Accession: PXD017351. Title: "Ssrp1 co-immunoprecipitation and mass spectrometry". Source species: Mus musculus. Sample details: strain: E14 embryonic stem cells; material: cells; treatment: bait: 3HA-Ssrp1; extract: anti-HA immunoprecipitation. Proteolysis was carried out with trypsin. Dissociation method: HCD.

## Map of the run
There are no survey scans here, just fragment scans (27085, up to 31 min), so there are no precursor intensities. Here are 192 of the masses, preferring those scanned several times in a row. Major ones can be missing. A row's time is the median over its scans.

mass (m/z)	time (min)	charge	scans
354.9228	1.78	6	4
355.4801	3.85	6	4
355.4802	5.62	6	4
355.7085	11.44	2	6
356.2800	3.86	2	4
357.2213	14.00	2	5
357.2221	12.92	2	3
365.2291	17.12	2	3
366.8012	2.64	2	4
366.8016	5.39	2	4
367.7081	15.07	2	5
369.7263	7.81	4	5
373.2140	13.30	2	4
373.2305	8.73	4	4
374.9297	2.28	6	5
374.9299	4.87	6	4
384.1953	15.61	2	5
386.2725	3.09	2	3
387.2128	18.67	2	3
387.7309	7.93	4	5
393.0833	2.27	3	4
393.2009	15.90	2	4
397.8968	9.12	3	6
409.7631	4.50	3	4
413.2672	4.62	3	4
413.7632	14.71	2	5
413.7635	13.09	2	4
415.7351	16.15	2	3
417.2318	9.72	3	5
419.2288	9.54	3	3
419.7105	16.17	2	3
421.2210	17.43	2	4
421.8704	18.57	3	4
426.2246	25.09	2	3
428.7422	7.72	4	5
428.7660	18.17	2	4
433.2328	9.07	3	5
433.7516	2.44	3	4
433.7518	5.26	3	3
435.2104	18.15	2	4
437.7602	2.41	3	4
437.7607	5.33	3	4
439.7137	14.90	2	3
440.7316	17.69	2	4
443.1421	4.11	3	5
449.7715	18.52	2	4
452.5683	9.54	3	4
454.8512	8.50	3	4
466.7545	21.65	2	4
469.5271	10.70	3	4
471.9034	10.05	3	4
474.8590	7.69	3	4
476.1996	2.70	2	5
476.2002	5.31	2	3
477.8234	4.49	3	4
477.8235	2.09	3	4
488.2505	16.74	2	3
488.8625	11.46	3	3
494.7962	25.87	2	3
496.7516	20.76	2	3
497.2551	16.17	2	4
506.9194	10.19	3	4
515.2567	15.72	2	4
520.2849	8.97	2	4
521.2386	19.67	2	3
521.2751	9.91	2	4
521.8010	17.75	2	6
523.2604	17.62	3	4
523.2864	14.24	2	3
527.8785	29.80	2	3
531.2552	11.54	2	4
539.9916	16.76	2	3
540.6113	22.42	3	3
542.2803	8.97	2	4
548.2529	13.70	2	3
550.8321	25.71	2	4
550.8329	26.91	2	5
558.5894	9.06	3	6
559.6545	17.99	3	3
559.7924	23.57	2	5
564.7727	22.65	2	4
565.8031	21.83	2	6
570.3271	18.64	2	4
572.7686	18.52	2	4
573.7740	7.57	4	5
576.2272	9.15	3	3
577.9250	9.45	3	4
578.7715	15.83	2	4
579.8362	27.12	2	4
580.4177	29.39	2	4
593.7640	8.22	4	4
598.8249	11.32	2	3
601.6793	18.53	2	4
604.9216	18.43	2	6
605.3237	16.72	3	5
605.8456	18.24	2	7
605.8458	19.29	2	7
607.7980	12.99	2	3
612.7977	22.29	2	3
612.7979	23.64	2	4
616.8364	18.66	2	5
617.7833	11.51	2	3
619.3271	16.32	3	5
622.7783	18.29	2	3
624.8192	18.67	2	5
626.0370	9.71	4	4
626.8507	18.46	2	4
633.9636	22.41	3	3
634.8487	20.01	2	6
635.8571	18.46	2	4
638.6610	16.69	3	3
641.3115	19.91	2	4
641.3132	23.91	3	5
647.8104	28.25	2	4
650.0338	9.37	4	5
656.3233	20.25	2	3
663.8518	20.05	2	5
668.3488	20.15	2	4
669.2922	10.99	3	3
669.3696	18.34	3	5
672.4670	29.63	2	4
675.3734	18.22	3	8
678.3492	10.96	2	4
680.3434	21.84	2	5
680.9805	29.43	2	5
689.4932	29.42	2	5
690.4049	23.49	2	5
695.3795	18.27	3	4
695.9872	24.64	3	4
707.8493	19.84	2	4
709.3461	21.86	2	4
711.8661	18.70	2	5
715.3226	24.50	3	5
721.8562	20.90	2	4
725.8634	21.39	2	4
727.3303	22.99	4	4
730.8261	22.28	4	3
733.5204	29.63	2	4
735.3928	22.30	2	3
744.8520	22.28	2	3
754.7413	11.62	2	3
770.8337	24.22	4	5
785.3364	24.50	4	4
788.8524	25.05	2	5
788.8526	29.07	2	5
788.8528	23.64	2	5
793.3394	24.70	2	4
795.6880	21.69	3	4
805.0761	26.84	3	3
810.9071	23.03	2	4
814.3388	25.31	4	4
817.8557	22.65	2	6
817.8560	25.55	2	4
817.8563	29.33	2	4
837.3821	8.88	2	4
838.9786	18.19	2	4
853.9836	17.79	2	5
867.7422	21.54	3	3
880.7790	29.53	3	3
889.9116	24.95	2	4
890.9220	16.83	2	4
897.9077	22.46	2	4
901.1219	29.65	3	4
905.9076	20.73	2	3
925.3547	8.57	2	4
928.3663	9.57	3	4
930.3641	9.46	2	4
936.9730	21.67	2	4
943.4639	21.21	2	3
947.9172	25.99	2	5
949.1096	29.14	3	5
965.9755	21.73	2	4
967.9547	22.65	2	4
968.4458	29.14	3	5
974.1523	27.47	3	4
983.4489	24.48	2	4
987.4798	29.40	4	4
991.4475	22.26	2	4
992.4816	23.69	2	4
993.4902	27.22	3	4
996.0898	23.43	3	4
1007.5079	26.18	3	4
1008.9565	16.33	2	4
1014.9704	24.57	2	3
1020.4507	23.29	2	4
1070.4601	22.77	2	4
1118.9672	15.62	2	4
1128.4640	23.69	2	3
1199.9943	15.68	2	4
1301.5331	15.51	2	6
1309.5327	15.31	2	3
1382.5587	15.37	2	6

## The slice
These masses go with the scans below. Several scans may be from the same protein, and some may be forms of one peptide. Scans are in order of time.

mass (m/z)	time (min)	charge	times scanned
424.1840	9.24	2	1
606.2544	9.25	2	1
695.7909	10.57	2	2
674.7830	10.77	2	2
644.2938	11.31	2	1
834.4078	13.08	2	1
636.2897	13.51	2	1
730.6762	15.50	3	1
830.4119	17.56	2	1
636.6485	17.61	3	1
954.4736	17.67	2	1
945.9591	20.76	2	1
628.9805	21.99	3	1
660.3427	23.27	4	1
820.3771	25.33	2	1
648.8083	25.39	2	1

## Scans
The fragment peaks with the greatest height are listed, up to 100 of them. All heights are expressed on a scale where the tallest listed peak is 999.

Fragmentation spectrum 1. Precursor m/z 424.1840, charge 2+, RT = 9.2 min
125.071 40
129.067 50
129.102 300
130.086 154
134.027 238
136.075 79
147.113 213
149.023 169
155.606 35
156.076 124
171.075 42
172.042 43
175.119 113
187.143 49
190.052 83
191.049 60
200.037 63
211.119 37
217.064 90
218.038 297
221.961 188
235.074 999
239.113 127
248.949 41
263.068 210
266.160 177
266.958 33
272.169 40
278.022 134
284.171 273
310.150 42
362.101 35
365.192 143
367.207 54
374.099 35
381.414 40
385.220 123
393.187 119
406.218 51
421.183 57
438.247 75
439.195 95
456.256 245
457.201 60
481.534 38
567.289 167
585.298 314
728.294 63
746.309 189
Peak assignments:
129.102	y1-H2O+
130.086	y1-NH3+
147.113	y1+
211.119	TH-CO internal
235.074	a2+
239.113	TH internal
263.068	b2+
266.160	y2-H2O+
284.171	y2+
310.150	ATH internal
362.101	C[+58.0055]EA internal
367.207	y3-H2O+
374.099	b3-H2O+
385.220	y3+
438.247	y4-H2O+
439.195	EATH internal
456.256	y4+
567.289	y5-H2O+
585.298	y5+
728.294	y6-H2O+
746.309	y6+
Sequence: TC[+58.0055]EATHK - fairly high, 90%
Protein: Immunoglobulin kappa constant (Igkc, P01837)

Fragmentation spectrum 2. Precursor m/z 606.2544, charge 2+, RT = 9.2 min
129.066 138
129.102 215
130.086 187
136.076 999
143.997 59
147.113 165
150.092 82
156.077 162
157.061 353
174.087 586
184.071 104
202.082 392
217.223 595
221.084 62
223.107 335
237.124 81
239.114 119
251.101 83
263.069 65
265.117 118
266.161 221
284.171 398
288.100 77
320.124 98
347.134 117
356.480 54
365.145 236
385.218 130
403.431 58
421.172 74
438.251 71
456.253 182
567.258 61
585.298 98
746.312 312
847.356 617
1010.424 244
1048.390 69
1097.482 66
Compared with scan 1, the neutral mass is about 364.14 Da heavier. Shared peaks include that scan's y1+, y2+, y3+, y4+, y5+ and y6+.
Peak assignments:
129.102	y1-H2O+
130.086	y1-NH3+
136.076	imm(Y)
147.113	y1+
174.087	a2+
184.071	b2-H2O+
202.082	b2+
223.107	SY-CO internal
237.124	YT-CO internal
239.114	TH internal
251.101	SY internal
263.069	TC[+58.0055] internal
265.117	YT internal
266.161	y2-H2O+
284.171	y2+
347.134	b3-H2O+
365.145	b3+
385.218	y3+
456.253	y4+
585.298	y5+
746.312	y6+
847.356	y7+
1010.424	y8+
Sequence: NSYTC[+58.0055]EATHK - fairly high, 90%
Protein: Immunoglobulin kappa constant (Igkc, P01837)

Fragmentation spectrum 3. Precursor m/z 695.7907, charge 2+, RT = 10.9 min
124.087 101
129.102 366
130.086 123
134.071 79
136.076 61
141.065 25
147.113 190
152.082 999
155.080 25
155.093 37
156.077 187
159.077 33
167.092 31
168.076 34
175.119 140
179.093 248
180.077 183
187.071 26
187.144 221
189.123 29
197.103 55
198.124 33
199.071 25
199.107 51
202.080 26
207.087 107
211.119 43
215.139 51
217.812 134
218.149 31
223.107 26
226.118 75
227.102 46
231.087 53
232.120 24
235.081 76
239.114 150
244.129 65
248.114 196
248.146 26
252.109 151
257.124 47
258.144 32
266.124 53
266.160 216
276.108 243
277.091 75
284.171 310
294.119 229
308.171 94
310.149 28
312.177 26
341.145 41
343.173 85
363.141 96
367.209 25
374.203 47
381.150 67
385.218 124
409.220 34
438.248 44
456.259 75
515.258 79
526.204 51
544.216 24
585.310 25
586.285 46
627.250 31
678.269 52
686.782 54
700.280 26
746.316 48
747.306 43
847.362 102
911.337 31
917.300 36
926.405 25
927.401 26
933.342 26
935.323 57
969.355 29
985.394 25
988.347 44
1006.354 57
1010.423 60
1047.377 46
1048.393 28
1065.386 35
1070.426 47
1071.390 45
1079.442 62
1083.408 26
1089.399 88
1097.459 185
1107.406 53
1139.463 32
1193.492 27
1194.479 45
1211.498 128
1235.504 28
Peak assignments:
129.102	y1-H2O+
130.086	y1-NH3+
136.076	imm(Y)
147.113	y1+
152.082	a1+
180.077	b1+
202.080	NS internal
211.119	TH-CO internal
239.114	TH internal
266.124	a2+
266.160	y2-H2O+
276.108	b2-H2O+
277.091	b2-NH3+
284.171	y2+
294.119	b2+
310.149	ATH internal
363.141	b3-H2O+
367.209	y3-H2O+
381.150	b3+
385.218	y3+
438.248	y4-H2O+
456.259	y4+
526.204	b4-H2O+
544.216	b4+
627.250	b5-H2O+
686.782	p-H2O++
746.316	y6+
847.362	y7+
917.300	b7-H2O+
935.323	b7+
988.347	b8-H2O+
1006.354	b8+
1010.423	y8+
1079.442	y9-H2O+
1089.399	b9-H2O+
1097.459	y9+
1107.406	b9+
1193.492	y10-H2O+
1194.479	y10-NH3+
1211.498	y10+
Sequence: [+42.0106]-HNSYTC[+58.0055]EATHK - very low, 35%
Protein: Immunoglobulin kappa constant (Igkc, P01837), if the peptide is right

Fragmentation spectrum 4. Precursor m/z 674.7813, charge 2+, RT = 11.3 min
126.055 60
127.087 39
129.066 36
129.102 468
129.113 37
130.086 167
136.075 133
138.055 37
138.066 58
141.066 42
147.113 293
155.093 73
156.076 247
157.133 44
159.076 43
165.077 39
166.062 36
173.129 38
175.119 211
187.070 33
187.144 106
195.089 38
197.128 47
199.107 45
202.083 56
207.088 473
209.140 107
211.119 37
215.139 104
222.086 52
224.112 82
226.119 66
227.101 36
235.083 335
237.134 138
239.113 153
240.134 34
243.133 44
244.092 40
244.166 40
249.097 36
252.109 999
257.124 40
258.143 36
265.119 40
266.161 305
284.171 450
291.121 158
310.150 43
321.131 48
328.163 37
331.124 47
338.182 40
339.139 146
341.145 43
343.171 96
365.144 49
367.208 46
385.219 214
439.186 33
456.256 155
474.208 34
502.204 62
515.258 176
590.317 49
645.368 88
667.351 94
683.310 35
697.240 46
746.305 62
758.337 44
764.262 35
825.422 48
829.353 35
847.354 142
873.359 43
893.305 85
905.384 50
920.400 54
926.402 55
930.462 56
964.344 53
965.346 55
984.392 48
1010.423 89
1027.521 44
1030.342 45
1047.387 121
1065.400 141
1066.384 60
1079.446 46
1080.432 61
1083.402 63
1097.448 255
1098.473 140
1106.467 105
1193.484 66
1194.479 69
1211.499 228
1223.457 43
Against scan 2, the neutral mass is about 137.05 Da heavier. The peaks in common include scan 2's y1+, y2+, y3+, y4+, y6+, y7+ and y8+. Shifted by that mass: that scan's b2+ to 339.139 (b3+ here), b3+ to 502.204 (b4+ here).
Peak assignments:
129.102	y1-H2O+
130.086	y1-NH3+
136.075	imm(Y)
147.113	y1+
202.083	NS internal
211.119	TH-CO internal
224.112	a2+
235.083	b2-NH3+
239.113	TH internal
252.109	b2+
265.119	YT internal
266.161	y2-H2O+
284.171	y2+
310.150	ATH internal
321.131	b3-H2O+
339.139	b3+
365.144	y6-NH3++
367.208	y3-H2O+
385.219	y3+
456.256	y4+
474.208	a4+
502.204	b4+
746.305	y6+
764.262	b6+
829.353	y7-H2O+
847.354	y7+
893.305	b7+
964.344	b8+
965.346	b8+ iso1
1010.423	y8+
1047.387	b9-H2O+
1065.400	b9+
1079.446	y9-H2O+
1080.432	y9-NH3+
1097.448	y9+
1193.484	y10-H2O+
1194.479	y10-NH3+
1211.499	y10+
Sequence: HNSYTC[+58.0055]EATHK - fairly high, 90%
Protein: Immunoglobulin kappa constant (Igkc, P01837)

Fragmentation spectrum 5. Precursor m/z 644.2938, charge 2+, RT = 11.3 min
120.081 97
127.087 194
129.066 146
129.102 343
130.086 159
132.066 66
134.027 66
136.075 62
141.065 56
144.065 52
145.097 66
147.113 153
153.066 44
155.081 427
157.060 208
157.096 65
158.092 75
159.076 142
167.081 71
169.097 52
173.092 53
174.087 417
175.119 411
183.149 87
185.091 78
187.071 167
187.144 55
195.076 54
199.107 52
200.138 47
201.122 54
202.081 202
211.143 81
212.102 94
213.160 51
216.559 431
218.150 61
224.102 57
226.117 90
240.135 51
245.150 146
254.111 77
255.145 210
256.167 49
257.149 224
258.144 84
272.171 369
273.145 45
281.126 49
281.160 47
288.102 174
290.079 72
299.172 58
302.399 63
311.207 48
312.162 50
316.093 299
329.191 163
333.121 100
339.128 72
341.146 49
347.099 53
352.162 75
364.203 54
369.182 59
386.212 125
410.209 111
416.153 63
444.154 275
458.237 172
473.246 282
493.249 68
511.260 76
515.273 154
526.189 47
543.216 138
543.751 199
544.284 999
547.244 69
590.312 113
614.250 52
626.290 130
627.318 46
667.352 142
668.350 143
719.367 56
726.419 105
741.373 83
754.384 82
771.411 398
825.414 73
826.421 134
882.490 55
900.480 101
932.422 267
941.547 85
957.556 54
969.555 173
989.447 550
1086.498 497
Peak assignments:
158.092	y1-NH3+
174.087	a2+
175.119	y1+
202.081	b2+
240.135	VAS-H2O internal
255.145	y2-NH3+
258.144	VAS internal
272.171	y2+
281.126	b3-H2O+
299.172	QVA internal
316.093	PGC[+58.0055] internal
339.128	b4-NH3+
347.099	GC[+58.0055]Q internal
369.182	y3-NH3+
386.212	y3+
444.154	PGC[+58.0055]Q internal
473.246	y4+
543.751	y10++
544.284	y5+
754.384	y7-NH3+
771.411	y7+
932.422	y8+
989.447	y9+
1086.498	y10+
Sequence: NSPGC[+58.0055]QVASNPR - fairly high, 90%
Protein: 5'-3' exoribonuclease 2 (Xrn2, Q9DBR1)

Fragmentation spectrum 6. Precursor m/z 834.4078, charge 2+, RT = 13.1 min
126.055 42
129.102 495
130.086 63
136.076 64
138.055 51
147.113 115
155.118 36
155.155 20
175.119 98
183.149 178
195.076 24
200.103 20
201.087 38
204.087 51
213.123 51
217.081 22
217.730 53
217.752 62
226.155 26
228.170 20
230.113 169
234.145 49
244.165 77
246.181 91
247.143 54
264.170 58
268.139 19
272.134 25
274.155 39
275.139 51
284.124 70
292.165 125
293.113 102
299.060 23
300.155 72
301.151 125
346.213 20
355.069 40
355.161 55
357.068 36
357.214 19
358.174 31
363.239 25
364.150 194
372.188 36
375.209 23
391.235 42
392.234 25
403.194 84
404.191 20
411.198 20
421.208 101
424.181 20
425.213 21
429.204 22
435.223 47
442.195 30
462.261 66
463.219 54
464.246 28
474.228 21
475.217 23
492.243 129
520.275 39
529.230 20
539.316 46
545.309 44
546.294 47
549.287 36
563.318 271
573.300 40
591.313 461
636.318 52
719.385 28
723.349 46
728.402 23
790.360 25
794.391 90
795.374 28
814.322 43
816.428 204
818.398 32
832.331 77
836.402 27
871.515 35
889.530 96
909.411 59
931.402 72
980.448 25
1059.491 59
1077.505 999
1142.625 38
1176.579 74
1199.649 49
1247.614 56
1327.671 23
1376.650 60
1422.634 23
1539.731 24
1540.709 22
Peak assignments:
129.102	y1-H2O+
130.086	y1-NH3+
136.076	imm(Y)
147.113	y1+
201.087	EA internal
217.081	SE internal
228.170	y2-H2O+
246.181	y2+
264.170	a2+
274.155	b2-H2O+
275.139	b2-NH3+
284.124	PAD internal
292.165	b2+
293.113	YE internal
300.155	EAV internal
355.161	PADA internal
357.214	y3-H2O+
364.150	YEA internal
403.194	b3-H2O+
421.208	b3+
429.204	b8-NH3++
442.195	PADAS internal
463.219	YEAV internal
475.217	b4-NH3+
492.243	b4+
549.287	y5+
563.318	a5+
573.300	b5-H2O+
591.313	b5+
636.318	y6+
723.349	y7+
794.391	y8+
909.411	y9+
980.448	y10+
1059.491	y11-H2O+
1077.505	y11+
1176.579	y12+
1247.614	y13+
1376.650	y14+
1422.634	b14+
Sequence: KYEAVPADASSSSEVK - high, 99%
Protein: Developmental pluripotency-associated protein 4 (Dppa4, Q8CCG4)

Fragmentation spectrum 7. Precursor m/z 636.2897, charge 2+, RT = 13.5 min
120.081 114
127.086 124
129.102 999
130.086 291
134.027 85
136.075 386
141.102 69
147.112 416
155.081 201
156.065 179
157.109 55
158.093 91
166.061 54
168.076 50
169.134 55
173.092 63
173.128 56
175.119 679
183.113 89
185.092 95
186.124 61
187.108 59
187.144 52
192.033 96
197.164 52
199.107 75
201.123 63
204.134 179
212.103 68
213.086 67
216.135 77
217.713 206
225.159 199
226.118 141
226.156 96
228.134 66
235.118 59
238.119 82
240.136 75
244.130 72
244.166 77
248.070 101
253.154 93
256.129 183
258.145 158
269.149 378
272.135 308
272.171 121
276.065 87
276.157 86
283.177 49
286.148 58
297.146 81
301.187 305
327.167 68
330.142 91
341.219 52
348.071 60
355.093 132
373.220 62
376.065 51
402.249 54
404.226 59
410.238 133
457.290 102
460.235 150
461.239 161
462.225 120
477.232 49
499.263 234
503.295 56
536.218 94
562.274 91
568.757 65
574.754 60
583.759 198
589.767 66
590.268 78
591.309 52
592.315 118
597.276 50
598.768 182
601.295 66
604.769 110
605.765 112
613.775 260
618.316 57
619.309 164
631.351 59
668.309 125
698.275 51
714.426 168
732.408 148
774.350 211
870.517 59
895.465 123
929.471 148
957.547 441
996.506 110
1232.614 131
Peak assignments:
136.075	imm(Y)
157.109	y1-H2O+
158.093	y1-NH3+
175.119	y1+
248.070	a2+
276.065	b2+
404.226	y3+
503.295	y4+
631.351	y5+
732.408	y6+
895.465	y7+
996.506	y8+
Sequence: NC[+58.0055]TYTQVQTR - fairly high, 90%
Protein: Transcription elongation factor A protein 1 (Tcea1, P10711) (or a close relative)

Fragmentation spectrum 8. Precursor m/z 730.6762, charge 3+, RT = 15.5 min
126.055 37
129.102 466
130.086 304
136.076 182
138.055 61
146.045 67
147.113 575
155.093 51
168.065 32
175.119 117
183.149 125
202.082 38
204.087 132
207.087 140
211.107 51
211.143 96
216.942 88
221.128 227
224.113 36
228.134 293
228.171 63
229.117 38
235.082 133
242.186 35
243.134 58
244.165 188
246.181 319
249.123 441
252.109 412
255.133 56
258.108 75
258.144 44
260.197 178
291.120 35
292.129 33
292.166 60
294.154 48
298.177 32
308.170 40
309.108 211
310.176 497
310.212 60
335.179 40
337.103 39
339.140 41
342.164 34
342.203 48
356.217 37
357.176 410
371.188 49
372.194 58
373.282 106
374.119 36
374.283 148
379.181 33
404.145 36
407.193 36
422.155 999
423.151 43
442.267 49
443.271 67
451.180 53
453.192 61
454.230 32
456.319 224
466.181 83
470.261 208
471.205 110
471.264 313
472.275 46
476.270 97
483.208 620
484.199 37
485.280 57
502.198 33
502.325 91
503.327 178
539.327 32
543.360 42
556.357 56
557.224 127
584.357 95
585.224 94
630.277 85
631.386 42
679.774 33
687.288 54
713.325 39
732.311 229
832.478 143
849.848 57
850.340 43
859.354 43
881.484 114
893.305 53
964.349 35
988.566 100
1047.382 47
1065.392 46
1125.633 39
Peak assignments:
129.102	y1-H2O+
130.086	y1-NH3+
136.076	imm(Y)
147.113	y1+
224.113	a2+
228.171	y2-H2O+
235.082	b2-NH3+
246.181	y2+
252.109	b2+
298.177	SPI internal
310.212	PIV internal
339.140	b3+
374.119	b6-NH3++
456.319	y4+
484.199	b4-H2O+
502.198	b4+
679.774	b11++
832.478	y8+
893.305	b7+
964.349	b8+
988.566	y9+
1047.382	b9-H2O+
1065.392	b9+
1125.633	y10+
Sequence: HNSYTC[+58.0055]EATHK[+27.9949]TSTSPIVK - low, 40%
Protein: Immunoglobulin kappa constant (Igkc, P01837), if the peptide is right

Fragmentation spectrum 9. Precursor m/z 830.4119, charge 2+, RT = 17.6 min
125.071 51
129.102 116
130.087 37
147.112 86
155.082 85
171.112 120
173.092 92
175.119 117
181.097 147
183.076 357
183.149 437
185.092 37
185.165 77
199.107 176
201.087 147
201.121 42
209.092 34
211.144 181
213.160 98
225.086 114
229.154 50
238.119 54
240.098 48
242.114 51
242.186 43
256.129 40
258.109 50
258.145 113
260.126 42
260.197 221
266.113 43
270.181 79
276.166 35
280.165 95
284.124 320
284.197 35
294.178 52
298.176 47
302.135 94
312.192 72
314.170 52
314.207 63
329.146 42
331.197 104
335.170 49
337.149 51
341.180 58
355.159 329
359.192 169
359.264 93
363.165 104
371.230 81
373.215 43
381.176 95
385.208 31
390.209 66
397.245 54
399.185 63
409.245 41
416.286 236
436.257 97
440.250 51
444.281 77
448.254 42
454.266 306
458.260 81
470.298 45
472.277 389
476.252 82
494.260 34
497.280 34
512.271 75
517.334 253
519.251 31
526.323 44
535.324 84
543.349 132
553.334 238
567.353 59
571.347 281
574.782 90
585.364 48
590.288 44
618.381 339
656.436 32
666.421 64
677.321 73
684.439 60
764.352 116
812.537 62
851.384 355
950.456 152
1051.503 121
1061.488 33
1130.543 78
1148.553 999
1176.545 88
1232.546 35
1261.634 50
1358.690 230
Peak assignments: no assignments
Sequence: unassigned

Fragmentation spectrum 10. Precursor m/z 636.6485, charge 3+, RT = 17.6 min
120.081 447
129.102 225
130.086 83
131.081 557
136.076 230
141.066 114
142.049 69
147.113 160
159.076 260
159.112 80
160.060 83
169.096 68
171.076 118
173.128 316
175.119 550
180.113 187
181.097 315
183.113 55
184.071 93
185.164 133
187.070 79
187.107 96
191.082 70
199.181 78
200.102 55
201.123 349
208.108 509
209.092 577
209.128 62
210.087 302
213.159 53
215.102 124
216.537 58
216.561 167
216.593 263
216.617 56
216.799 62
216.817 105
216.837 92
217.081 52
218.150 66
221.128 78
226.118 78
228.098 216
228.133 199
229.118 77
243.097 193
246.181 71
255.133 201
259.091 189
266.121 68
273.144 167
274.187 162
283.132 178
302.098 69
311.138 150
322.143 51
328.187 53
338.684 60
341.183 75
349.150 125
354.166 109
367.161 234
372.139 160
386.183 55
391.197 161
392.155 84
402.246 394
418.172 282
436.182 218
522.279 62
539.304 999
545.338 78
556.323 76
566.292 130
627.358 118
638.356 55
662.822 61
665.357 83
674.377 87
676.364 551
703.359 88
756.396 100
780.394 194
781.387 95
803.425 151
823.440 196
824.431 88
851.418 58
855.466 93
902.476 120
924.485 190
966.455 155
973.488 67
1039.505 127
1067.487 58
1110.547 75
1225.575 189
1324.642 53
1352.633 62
Peak assignments:
120.081	imm(F)
175.119	y1+
208.108	b2-H2O+
209.092	b2-NH3+
226.118	b2+
274.187	y2+
302.098	DAD internal
328.187	LVD internal
338.684	y5++
367.161	b4-NH3+
386.183	TFH internal
402.246	y3+
522.279	y4-NH3+
539.304	y4+
566.292	b6-H2O+
662.822	y11++
665.357	b7-H2O+
676.364	y5+
780.394	b8-H2O+
823.440	y6+
851.418	b9-H2O+
924.485	y7+
966.455	b10-H2O+
1039.505	y8+
1067.487	b11-H2O+
1110.547	y9+
1225.575	y10+
1324.642	y11+
Sequence: QPGTSLVDADTFHHQVR - high, 99%
Protein: Emerin (Emd, O08579)

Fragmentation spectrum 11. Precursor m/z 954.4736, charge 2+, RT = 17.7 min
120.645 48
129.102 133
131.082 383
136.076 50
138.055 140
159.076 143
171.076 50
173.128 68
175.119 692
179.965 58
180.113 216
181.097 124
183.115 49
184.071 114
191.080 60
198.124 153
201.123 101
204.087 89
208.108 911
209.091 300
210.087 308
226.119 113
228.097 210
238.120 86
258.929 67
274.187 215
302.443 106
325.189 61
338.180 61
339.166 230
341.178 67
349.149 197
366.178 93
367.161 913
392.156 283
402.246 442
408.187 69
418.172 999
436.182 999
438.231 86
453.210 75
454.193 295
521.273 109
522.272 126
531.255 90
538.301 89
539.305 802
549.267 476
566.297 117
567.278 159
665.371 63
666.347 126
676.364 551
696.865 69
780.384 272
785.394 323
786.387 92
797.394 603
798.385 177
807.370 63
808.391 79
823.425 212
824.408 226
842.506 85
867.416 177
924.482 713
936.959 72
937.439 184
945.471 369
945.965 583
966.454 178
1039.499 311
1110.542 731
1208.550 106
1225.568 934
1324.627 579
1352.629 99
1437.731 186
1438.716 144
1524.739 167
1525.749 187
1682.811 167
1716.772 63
Same neutral mass as scan 10, at another charge and at about the same time. Shared peaks include that scan's y4+, y5+, y6+, y7+, y8+, y9+, y10+ and y11+.
Peak assignments:
131.082	GT-CO internal
159.076	GT internal
173.128	SL-CO internal
175.119	y1+
198.124	a2+
201.123	SL internal
208.108	b2-H2O+
209.091	b2-NH3+
226.119	b2+
274.187	y2+
366.178	b4-H2O+
367.161	b4-NH3+
402.246	y3+
453.210	b5-H2O+
454.193	b5-NH3+
522.272	y4-NH3+
539.305	y4+
566.297	b6-H2O+
567.278	b6-NH3+
665.371	b7-H2O+
666.347	b7-NH3+
676.364	y5+
780.384	b8-H2O+
798.385	b8+
823.425	y6+
867.416	b16++
924.482	y7+
945.471	p-H2O++
945.965	p-NH3++
966.454	b10-H2O+
1039.499	y8+
1110.542	y9+
1208.550	y10-NH3+
1225.568	y10+
1324.627	y11+
1352.629	b13-NH3+
1437.731	y12+
1524.739	y13+
1525.749	y13+ iso1
1682.811	y15+
1716.772	b16-NH3+
Sequence: QPGTSLVDADTFHHQVR - high, 99%
Protein: Emerin (Emd, O08579)

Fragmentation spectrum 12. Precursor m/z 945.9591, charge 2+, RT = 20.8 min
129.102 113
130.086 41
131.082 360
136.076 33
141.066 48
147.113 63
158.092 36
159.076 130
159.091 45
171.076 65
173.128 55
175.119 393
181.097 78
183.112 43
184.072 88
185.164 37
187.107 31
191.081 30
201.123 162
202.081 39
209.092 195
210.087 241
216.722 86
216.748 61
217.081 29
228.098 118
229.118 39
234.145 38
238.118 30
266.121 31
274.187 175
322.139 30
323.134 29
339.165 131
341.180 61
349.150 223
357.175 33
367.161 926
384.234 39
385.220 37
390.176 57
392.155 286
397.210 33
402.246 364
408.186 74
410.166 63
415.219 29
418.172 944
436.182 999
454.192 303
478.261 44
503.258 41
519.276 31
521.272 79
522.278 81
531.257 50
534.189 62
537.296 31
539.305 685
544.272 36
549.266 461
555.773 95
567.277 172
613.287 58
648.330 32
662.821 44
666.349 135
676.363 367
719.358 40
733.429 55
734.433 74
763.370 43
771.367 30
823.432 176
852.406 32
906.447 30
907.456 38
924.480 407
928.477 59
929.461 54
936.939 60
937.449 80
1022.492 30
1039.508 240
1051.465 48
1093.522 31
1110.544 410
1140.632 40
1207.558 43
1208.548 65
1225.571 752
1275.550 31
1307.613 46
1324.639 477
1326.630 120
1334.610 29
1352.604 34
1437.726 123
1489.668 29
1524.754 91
Compared with scan 10, this peptide measures about 17.02 Da lighter. Shared peaks include that scan's y5+, y6+, y7+, y8+, y9+, y10+, y11+ and y11++. Shifted by that mass: scan 10's b2+ to 209.092.
Peak assignments:
131.082	GT-CO internal
141.066	GT-H2O internal
158.092	y1-NH3+
159.076	GT internal
173.128	SL-CO internal
175.119	y1+
181.097	a2+
183.112	SL-H2O internal
191.081	b2-H2O+
201.123	SL internal
209.092	b2+
217.081	DT internal
238.118	a3+
274.187	y2+
339.165	a4+
349.150	b4-H2O+
367.161	b4+
384.234	y3-H2O+
385.220	y3-NH3+
402.246	y3+
415.219	SLVD internal
436.182	b5-H2O+
454.192	b5+
522.278	y4-NH3+
539.305	y4+
549.266	b6-H2O+
555.773	y9++
567.277	b6+
613.287	y10++
648.330	b7-H2O+
662.821	y11++
666.349	b7+
676.363	y5+
719.358	y12++
823.432	y6+
852.406	b9+
907.456	y7-NH3+
924.480	y7+
937.449	p-NH3++
1039.508	y8+
1051.465	b11-NH3+
1093.522	y9-NH3+
1110.544	y9+
1207.558	y10-H2O+
1208.548	y10-NH3+
1225.571	y10+
1307.613	y11-NH3+
1324.639	y11+
1334.610	b13-H2O+
1352.604	b13+
1437.726	y12+
1489.668	b14+
1524.754	y13+
Sequence: [-17.0265]-QPGTSLVDADTFHHQVR - high, 99%
Protein: Emerin (Emd, O08579)

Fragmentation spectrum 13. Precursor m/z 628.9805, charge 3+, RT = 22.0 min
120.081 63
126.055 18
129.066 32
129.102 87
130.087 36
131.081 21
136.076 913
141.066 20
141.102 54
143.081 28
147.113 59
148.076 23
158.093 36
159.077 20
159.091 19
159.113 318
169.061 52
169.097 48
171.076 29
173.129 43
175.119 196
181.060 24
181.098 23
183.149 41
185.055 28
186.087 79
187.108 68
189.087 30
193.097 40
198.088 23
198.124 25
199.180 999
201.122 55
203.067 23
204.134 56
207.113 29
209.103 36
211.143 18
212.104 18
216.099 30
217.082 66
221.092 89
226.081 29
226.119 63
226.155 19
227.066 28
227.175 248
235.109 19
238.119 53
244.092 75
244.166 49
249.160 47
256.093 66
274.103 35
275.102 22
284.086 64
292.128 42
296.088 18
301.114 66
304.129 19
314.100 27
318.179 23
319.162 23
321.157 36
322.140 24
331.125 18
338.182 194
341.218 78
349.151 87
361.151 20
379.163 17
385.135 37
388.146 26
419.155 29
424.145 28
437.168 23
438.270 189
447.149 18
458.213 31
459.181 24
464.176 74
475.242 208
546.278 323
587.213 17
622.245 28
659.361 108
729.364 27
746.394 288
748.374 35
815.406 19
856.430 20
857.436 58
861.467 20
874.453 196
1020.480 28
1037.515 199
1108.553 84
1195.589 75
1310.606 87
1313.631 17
Peak assignments:
131.081	SA-CO internal
136.076	imm(Y)
141.066	SA-H2O internal
158.093	y1-NH3+
159.077	SA internal
173.129	SI-CO internal
175.119	y1+
185.055	DS-H2O internal
186.087	GQ internal
193.097	YG-CO internal
198.088	QS-H2O internal
199.180	a2+
201.122	SI internal
203.067	DS internal
207.113	AY-CO internal
209.103	AH internal
216.099	QS internal
221.092	YG internal
227.175	b2+
235.109	AY internal
244.092	QD internal
256.093	DSA-H2O internal
274.103	DSA internal
292.128	YQ internal
301.114	GQD internal
304.129	SAY-H2O internal
321.157	y2-NH3+
322.140	SAY internal
331.125	QDS internal
338.182	y2+
349.151	YGQ internal
361.151	YQS-H2O internal
379.163	YQS internal
388.146	GQDS internal
437.168	DSAY internal
458.213	y3-NH3+
464.176	YGQD internal
475.242	y3+
546.278	y4+
659.361	y5+
729.364	y6-NH3+
746.394	y6+
874.453	y7+
1020.480	y8-NH3+
1037.515	y8+
1108.553	y9+
1195.589	y10+
1310.606	y11+
Sequence: LIYGQDSAYQSIAHYR - high, 99%
Protein: Emerin (Emd, O08579)

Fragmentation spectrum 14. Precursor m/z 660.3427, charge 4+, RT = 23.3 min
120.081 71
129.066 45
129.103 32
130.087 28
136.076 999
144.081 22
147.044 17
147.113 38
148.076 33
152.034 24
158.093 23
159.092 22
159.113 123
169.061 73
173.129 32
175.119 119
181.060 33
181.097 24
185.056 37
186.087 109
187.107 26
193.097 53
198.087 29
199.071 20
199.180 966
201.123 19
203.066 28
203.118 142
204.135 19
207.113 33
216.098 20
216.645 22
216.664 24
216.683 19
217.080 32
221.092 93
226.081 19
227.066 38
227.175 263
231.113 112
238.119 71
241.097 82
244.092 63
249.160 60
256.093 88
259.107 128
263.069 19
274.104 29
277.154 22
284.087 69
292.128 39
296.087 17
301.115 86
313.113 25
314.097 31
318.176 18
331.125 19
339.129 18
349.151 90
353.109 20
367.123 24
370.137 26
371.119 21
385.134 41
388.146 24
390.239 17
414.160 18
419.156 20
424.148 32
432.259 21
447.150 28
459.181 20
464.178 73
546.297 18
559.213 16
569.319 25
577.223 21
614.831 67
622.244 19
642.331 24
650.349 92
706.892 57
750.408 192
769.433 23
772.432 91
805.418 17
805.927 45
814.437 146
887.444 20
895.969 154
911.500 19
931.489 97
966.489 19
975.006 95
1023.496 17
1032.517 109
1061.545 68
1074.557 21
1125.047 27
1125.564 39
Peak assignments:
136.076	imm(Y)
158.093	y1-NH3+
159.113	VS-CO internal
173.129	SI-CO internal
175.119	y1+
185.056	DS-H2O internal
186.087	GQ internal
187.107	VS internal
193.097	YG-CO internal
198.087	QS-H2O internal
199.180	a2+
201.123	SI internal
203.066	DS internal
216.098	QS internal
221.092	YG internal
227.175	b2+
244.092	QD internal
249.160	IY-CO internal
256.093	DSA-H2O internal
274.104	DSA internal
277.154	IY internal
292.128	YQ internal
301.115	GQD internal
313.113	QDS-H2O internal
331.125	QDS internal
349.151	YGQ internal
388.146	GQDS internal
390.239	b3+
464.178	YGQD internal
546.297	y9++
614.831	y10++
650.349	y11++
706.892	y12++
750.408	y13++
772.432	y7+
805.927	y14-NH3++
814.437	y14++
895.969	y15++
911.500	y8-NH3+
931.489	y16++
966.489	y17-NH3++
975.006	y17++
1032.517	y18++
1125.047	y20++
Sequence: LIYGQDSAYQSIAHYRPISNVSR - high, 99%
Protein: Emerin (Emd, O08579)

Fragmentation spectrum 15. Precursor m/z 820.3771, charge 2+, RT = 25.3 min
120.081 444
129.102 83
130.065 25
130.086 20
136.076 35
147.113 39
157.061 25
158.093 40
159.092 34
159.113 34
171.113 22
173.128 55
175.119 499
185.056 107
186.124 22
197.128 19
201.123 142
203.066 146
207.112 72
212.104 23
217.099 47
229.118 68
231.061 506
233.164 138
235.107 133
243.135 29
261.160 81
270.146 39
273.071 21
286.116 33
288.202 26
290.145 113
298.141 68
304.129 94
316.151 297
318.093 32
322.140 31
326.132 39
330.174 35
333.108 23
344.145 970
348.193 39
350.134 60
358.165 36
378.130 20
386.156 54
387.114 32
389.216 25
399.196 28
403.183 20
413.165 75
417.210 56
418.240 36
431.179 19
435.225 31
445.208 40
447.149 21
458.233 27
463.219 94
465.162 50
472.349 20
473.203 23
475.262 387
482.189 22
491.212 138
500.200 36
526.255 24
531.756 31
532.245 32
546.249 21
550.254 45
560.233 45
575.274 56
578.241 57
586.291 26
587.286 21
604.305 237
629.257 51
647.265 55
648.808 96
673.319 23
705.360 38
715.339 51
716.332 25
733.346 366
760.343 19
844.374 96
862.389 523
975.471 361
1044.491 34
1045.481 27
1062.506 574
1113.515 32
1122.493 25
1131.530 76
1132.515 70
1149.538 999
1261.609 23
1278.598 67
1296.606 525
Peak assignments:
120.081	imm(F)
158.093	y1-NH3+
173.128	SL-CO internal
175.119	y1+
186.124	GK internal
201.123	SL internal
203.066	a2+
207.112	FS-CO internal
217.099	FS-H2O internal
229.118	DI internal
231.061	b2+
233.164	IF-CO internal
235.107	FS internal
243.135	LE internal
261.160	IF internal
290.145	y2+
304.129	FSS-H2O internal
316.151	a3+
322.140	FSS internal
326.132	b3-H2O+
344.145	b3+
348.193	IFS internal
418.240	y3+
435.225	IFSS internal
458.233	y4-NH3+
463.219	a4+
473.203	b4-H2O+
475.262	y4+
491.212	b4+
531.756	y9++
550.254	a5+
560.233	b5-H2O+
575.274	y10++
578.241	b5+
586.291	y5-H2O+
604.305	y5+
647.265	b6-H2O+
648.808	y11++
715.339	y6-H2O+
733.346	y6+
760.343	b7-H2O+
844.374	y7-H2O+
862.389	y7+
975.471	y8+
1044.491	y9-H2O+
1045.481	y9-NH3+
1062.506	y9+
1131.530	y10-H2O+
1132.515	y10-NH3+
1149.538	y10+
1278.598	y11-H2O+
1296.606	y11+
Sequence: DDIFSSLEEEGKDR - high, 99%
Protein: Emerin (Emd, O08579)

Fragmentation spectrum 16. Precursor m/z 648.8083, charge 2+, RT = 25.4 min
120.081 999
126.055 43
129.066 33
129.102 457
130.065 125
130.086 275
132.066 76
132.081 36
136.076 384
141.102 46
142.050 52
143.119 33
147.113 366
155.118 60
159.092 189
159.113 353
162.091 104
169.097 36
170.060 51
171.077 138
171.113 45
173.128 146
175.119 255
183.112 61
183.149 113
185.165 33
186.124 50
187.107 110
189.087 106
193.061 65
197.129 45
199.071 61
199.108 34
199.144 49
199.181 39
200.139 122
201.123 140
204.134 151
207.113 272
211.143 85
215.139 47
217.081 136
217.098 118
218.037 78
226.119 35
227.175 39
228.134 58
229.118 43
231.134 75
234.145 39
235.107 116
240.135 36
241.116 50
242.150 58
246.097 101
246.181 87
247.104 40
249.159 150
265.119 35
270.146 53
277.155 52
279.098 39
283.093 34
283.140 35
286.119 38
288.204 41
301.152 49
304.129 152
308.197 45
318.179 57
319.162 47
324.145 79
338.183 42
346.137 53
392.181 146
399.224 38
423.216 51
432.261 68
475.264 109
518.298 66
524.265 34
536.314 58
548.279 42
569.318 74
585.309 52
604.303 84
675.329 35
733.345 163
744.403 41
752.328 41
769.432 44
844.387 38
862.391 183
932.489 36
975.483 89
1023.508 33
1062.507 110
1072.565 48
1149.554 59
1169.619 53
Against scan 15, this peptide measures about 343.14 Da lighter. Shared peaks include scan 15's y1+, y4+, y5+, y6+, y7+, y8+, y9+ and y10+. Moved by the same mass: scan 15's b5+ to 235.107 (b2+ here).
Peak assignments:
120.081	imm(F)
175.119	y1+
207.113	a2+
217.098	b2-H2O+
235.107	b2+
301.152	GKD internal
304.129	b3-H2O+
475.264	y4+
604.303	y5+
733.345	y6+
844.387	y7-H2O+
862.391	y7+
975.483	y8+
1062.507	y9+
1149.554	y10+
Sequence: FSSLEEEGKDR - high, 99%
Protein: Emerin (Emd, O08579)

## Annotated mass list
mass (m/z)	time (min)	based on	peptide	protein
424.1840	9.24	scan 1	TC[+58.0055]EATHK	Igkc
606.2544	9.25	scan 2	NSYTC[+58.0055]EATHK	Igkc
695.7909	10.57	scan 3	[+42.0106]-HNSYTC[+58.0055]EATHK (only a guess)	Igkc, if the peptide is right
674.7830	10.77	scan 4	HNSYTC[+58.0055]EATHK	Igkc
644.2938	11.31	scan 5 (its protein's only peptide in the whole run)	NSPGC[+58.0055]QVASNPR	Xrn2 (rests on one peptide)
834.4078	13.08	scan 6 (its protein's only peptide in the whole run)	KYEAVPADASSSSEVK	Dppa4 (rests on one peptide)
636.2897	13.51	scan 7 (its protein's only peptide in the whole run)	NC[+58.0055]TYTQVQTR	Tcea1 (or a close relative) (rests on one peptide)
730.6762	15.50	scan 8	HNSYTC[+58.0055]EATHK[+27.9949]TSTSPIVK (only a guess)	Igkc, if the peptide is right
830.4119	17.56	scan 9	unknown	-
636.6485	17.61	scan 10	QPGTSLVDADTFHHQVR	Emd
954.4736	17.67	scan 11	QPGTSLVDADTFHHQVR	Emd
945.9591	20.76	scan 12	[-17.0265]-QPGTSLVDADTFHHQVR	Emd
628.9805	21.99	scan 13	LIYGQDSAYQSIAHYR	Emd
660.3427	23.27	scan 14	LIYGQDSAYQSIAHYRPISNVSR	Emd
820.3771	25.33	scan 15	DDIFSSLEEEGKDR	Emd
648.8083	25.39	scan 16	FSSLEEEGKDR	Emd

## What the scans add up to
- Scans 1, 2 and 4: 3 peptides of Immunoglobulin kappa constant (Igkc, P01837). These scans cover residues 82-92 of its 107 residues. Scans 3 and 8 may belong here too.
- Scans 10, 11, 12, 13, 14, 15 and 16: 5 peptides of Emerin (Emd, O08579). These scans cover residues 120-150 and 153-175 of its 259 residues.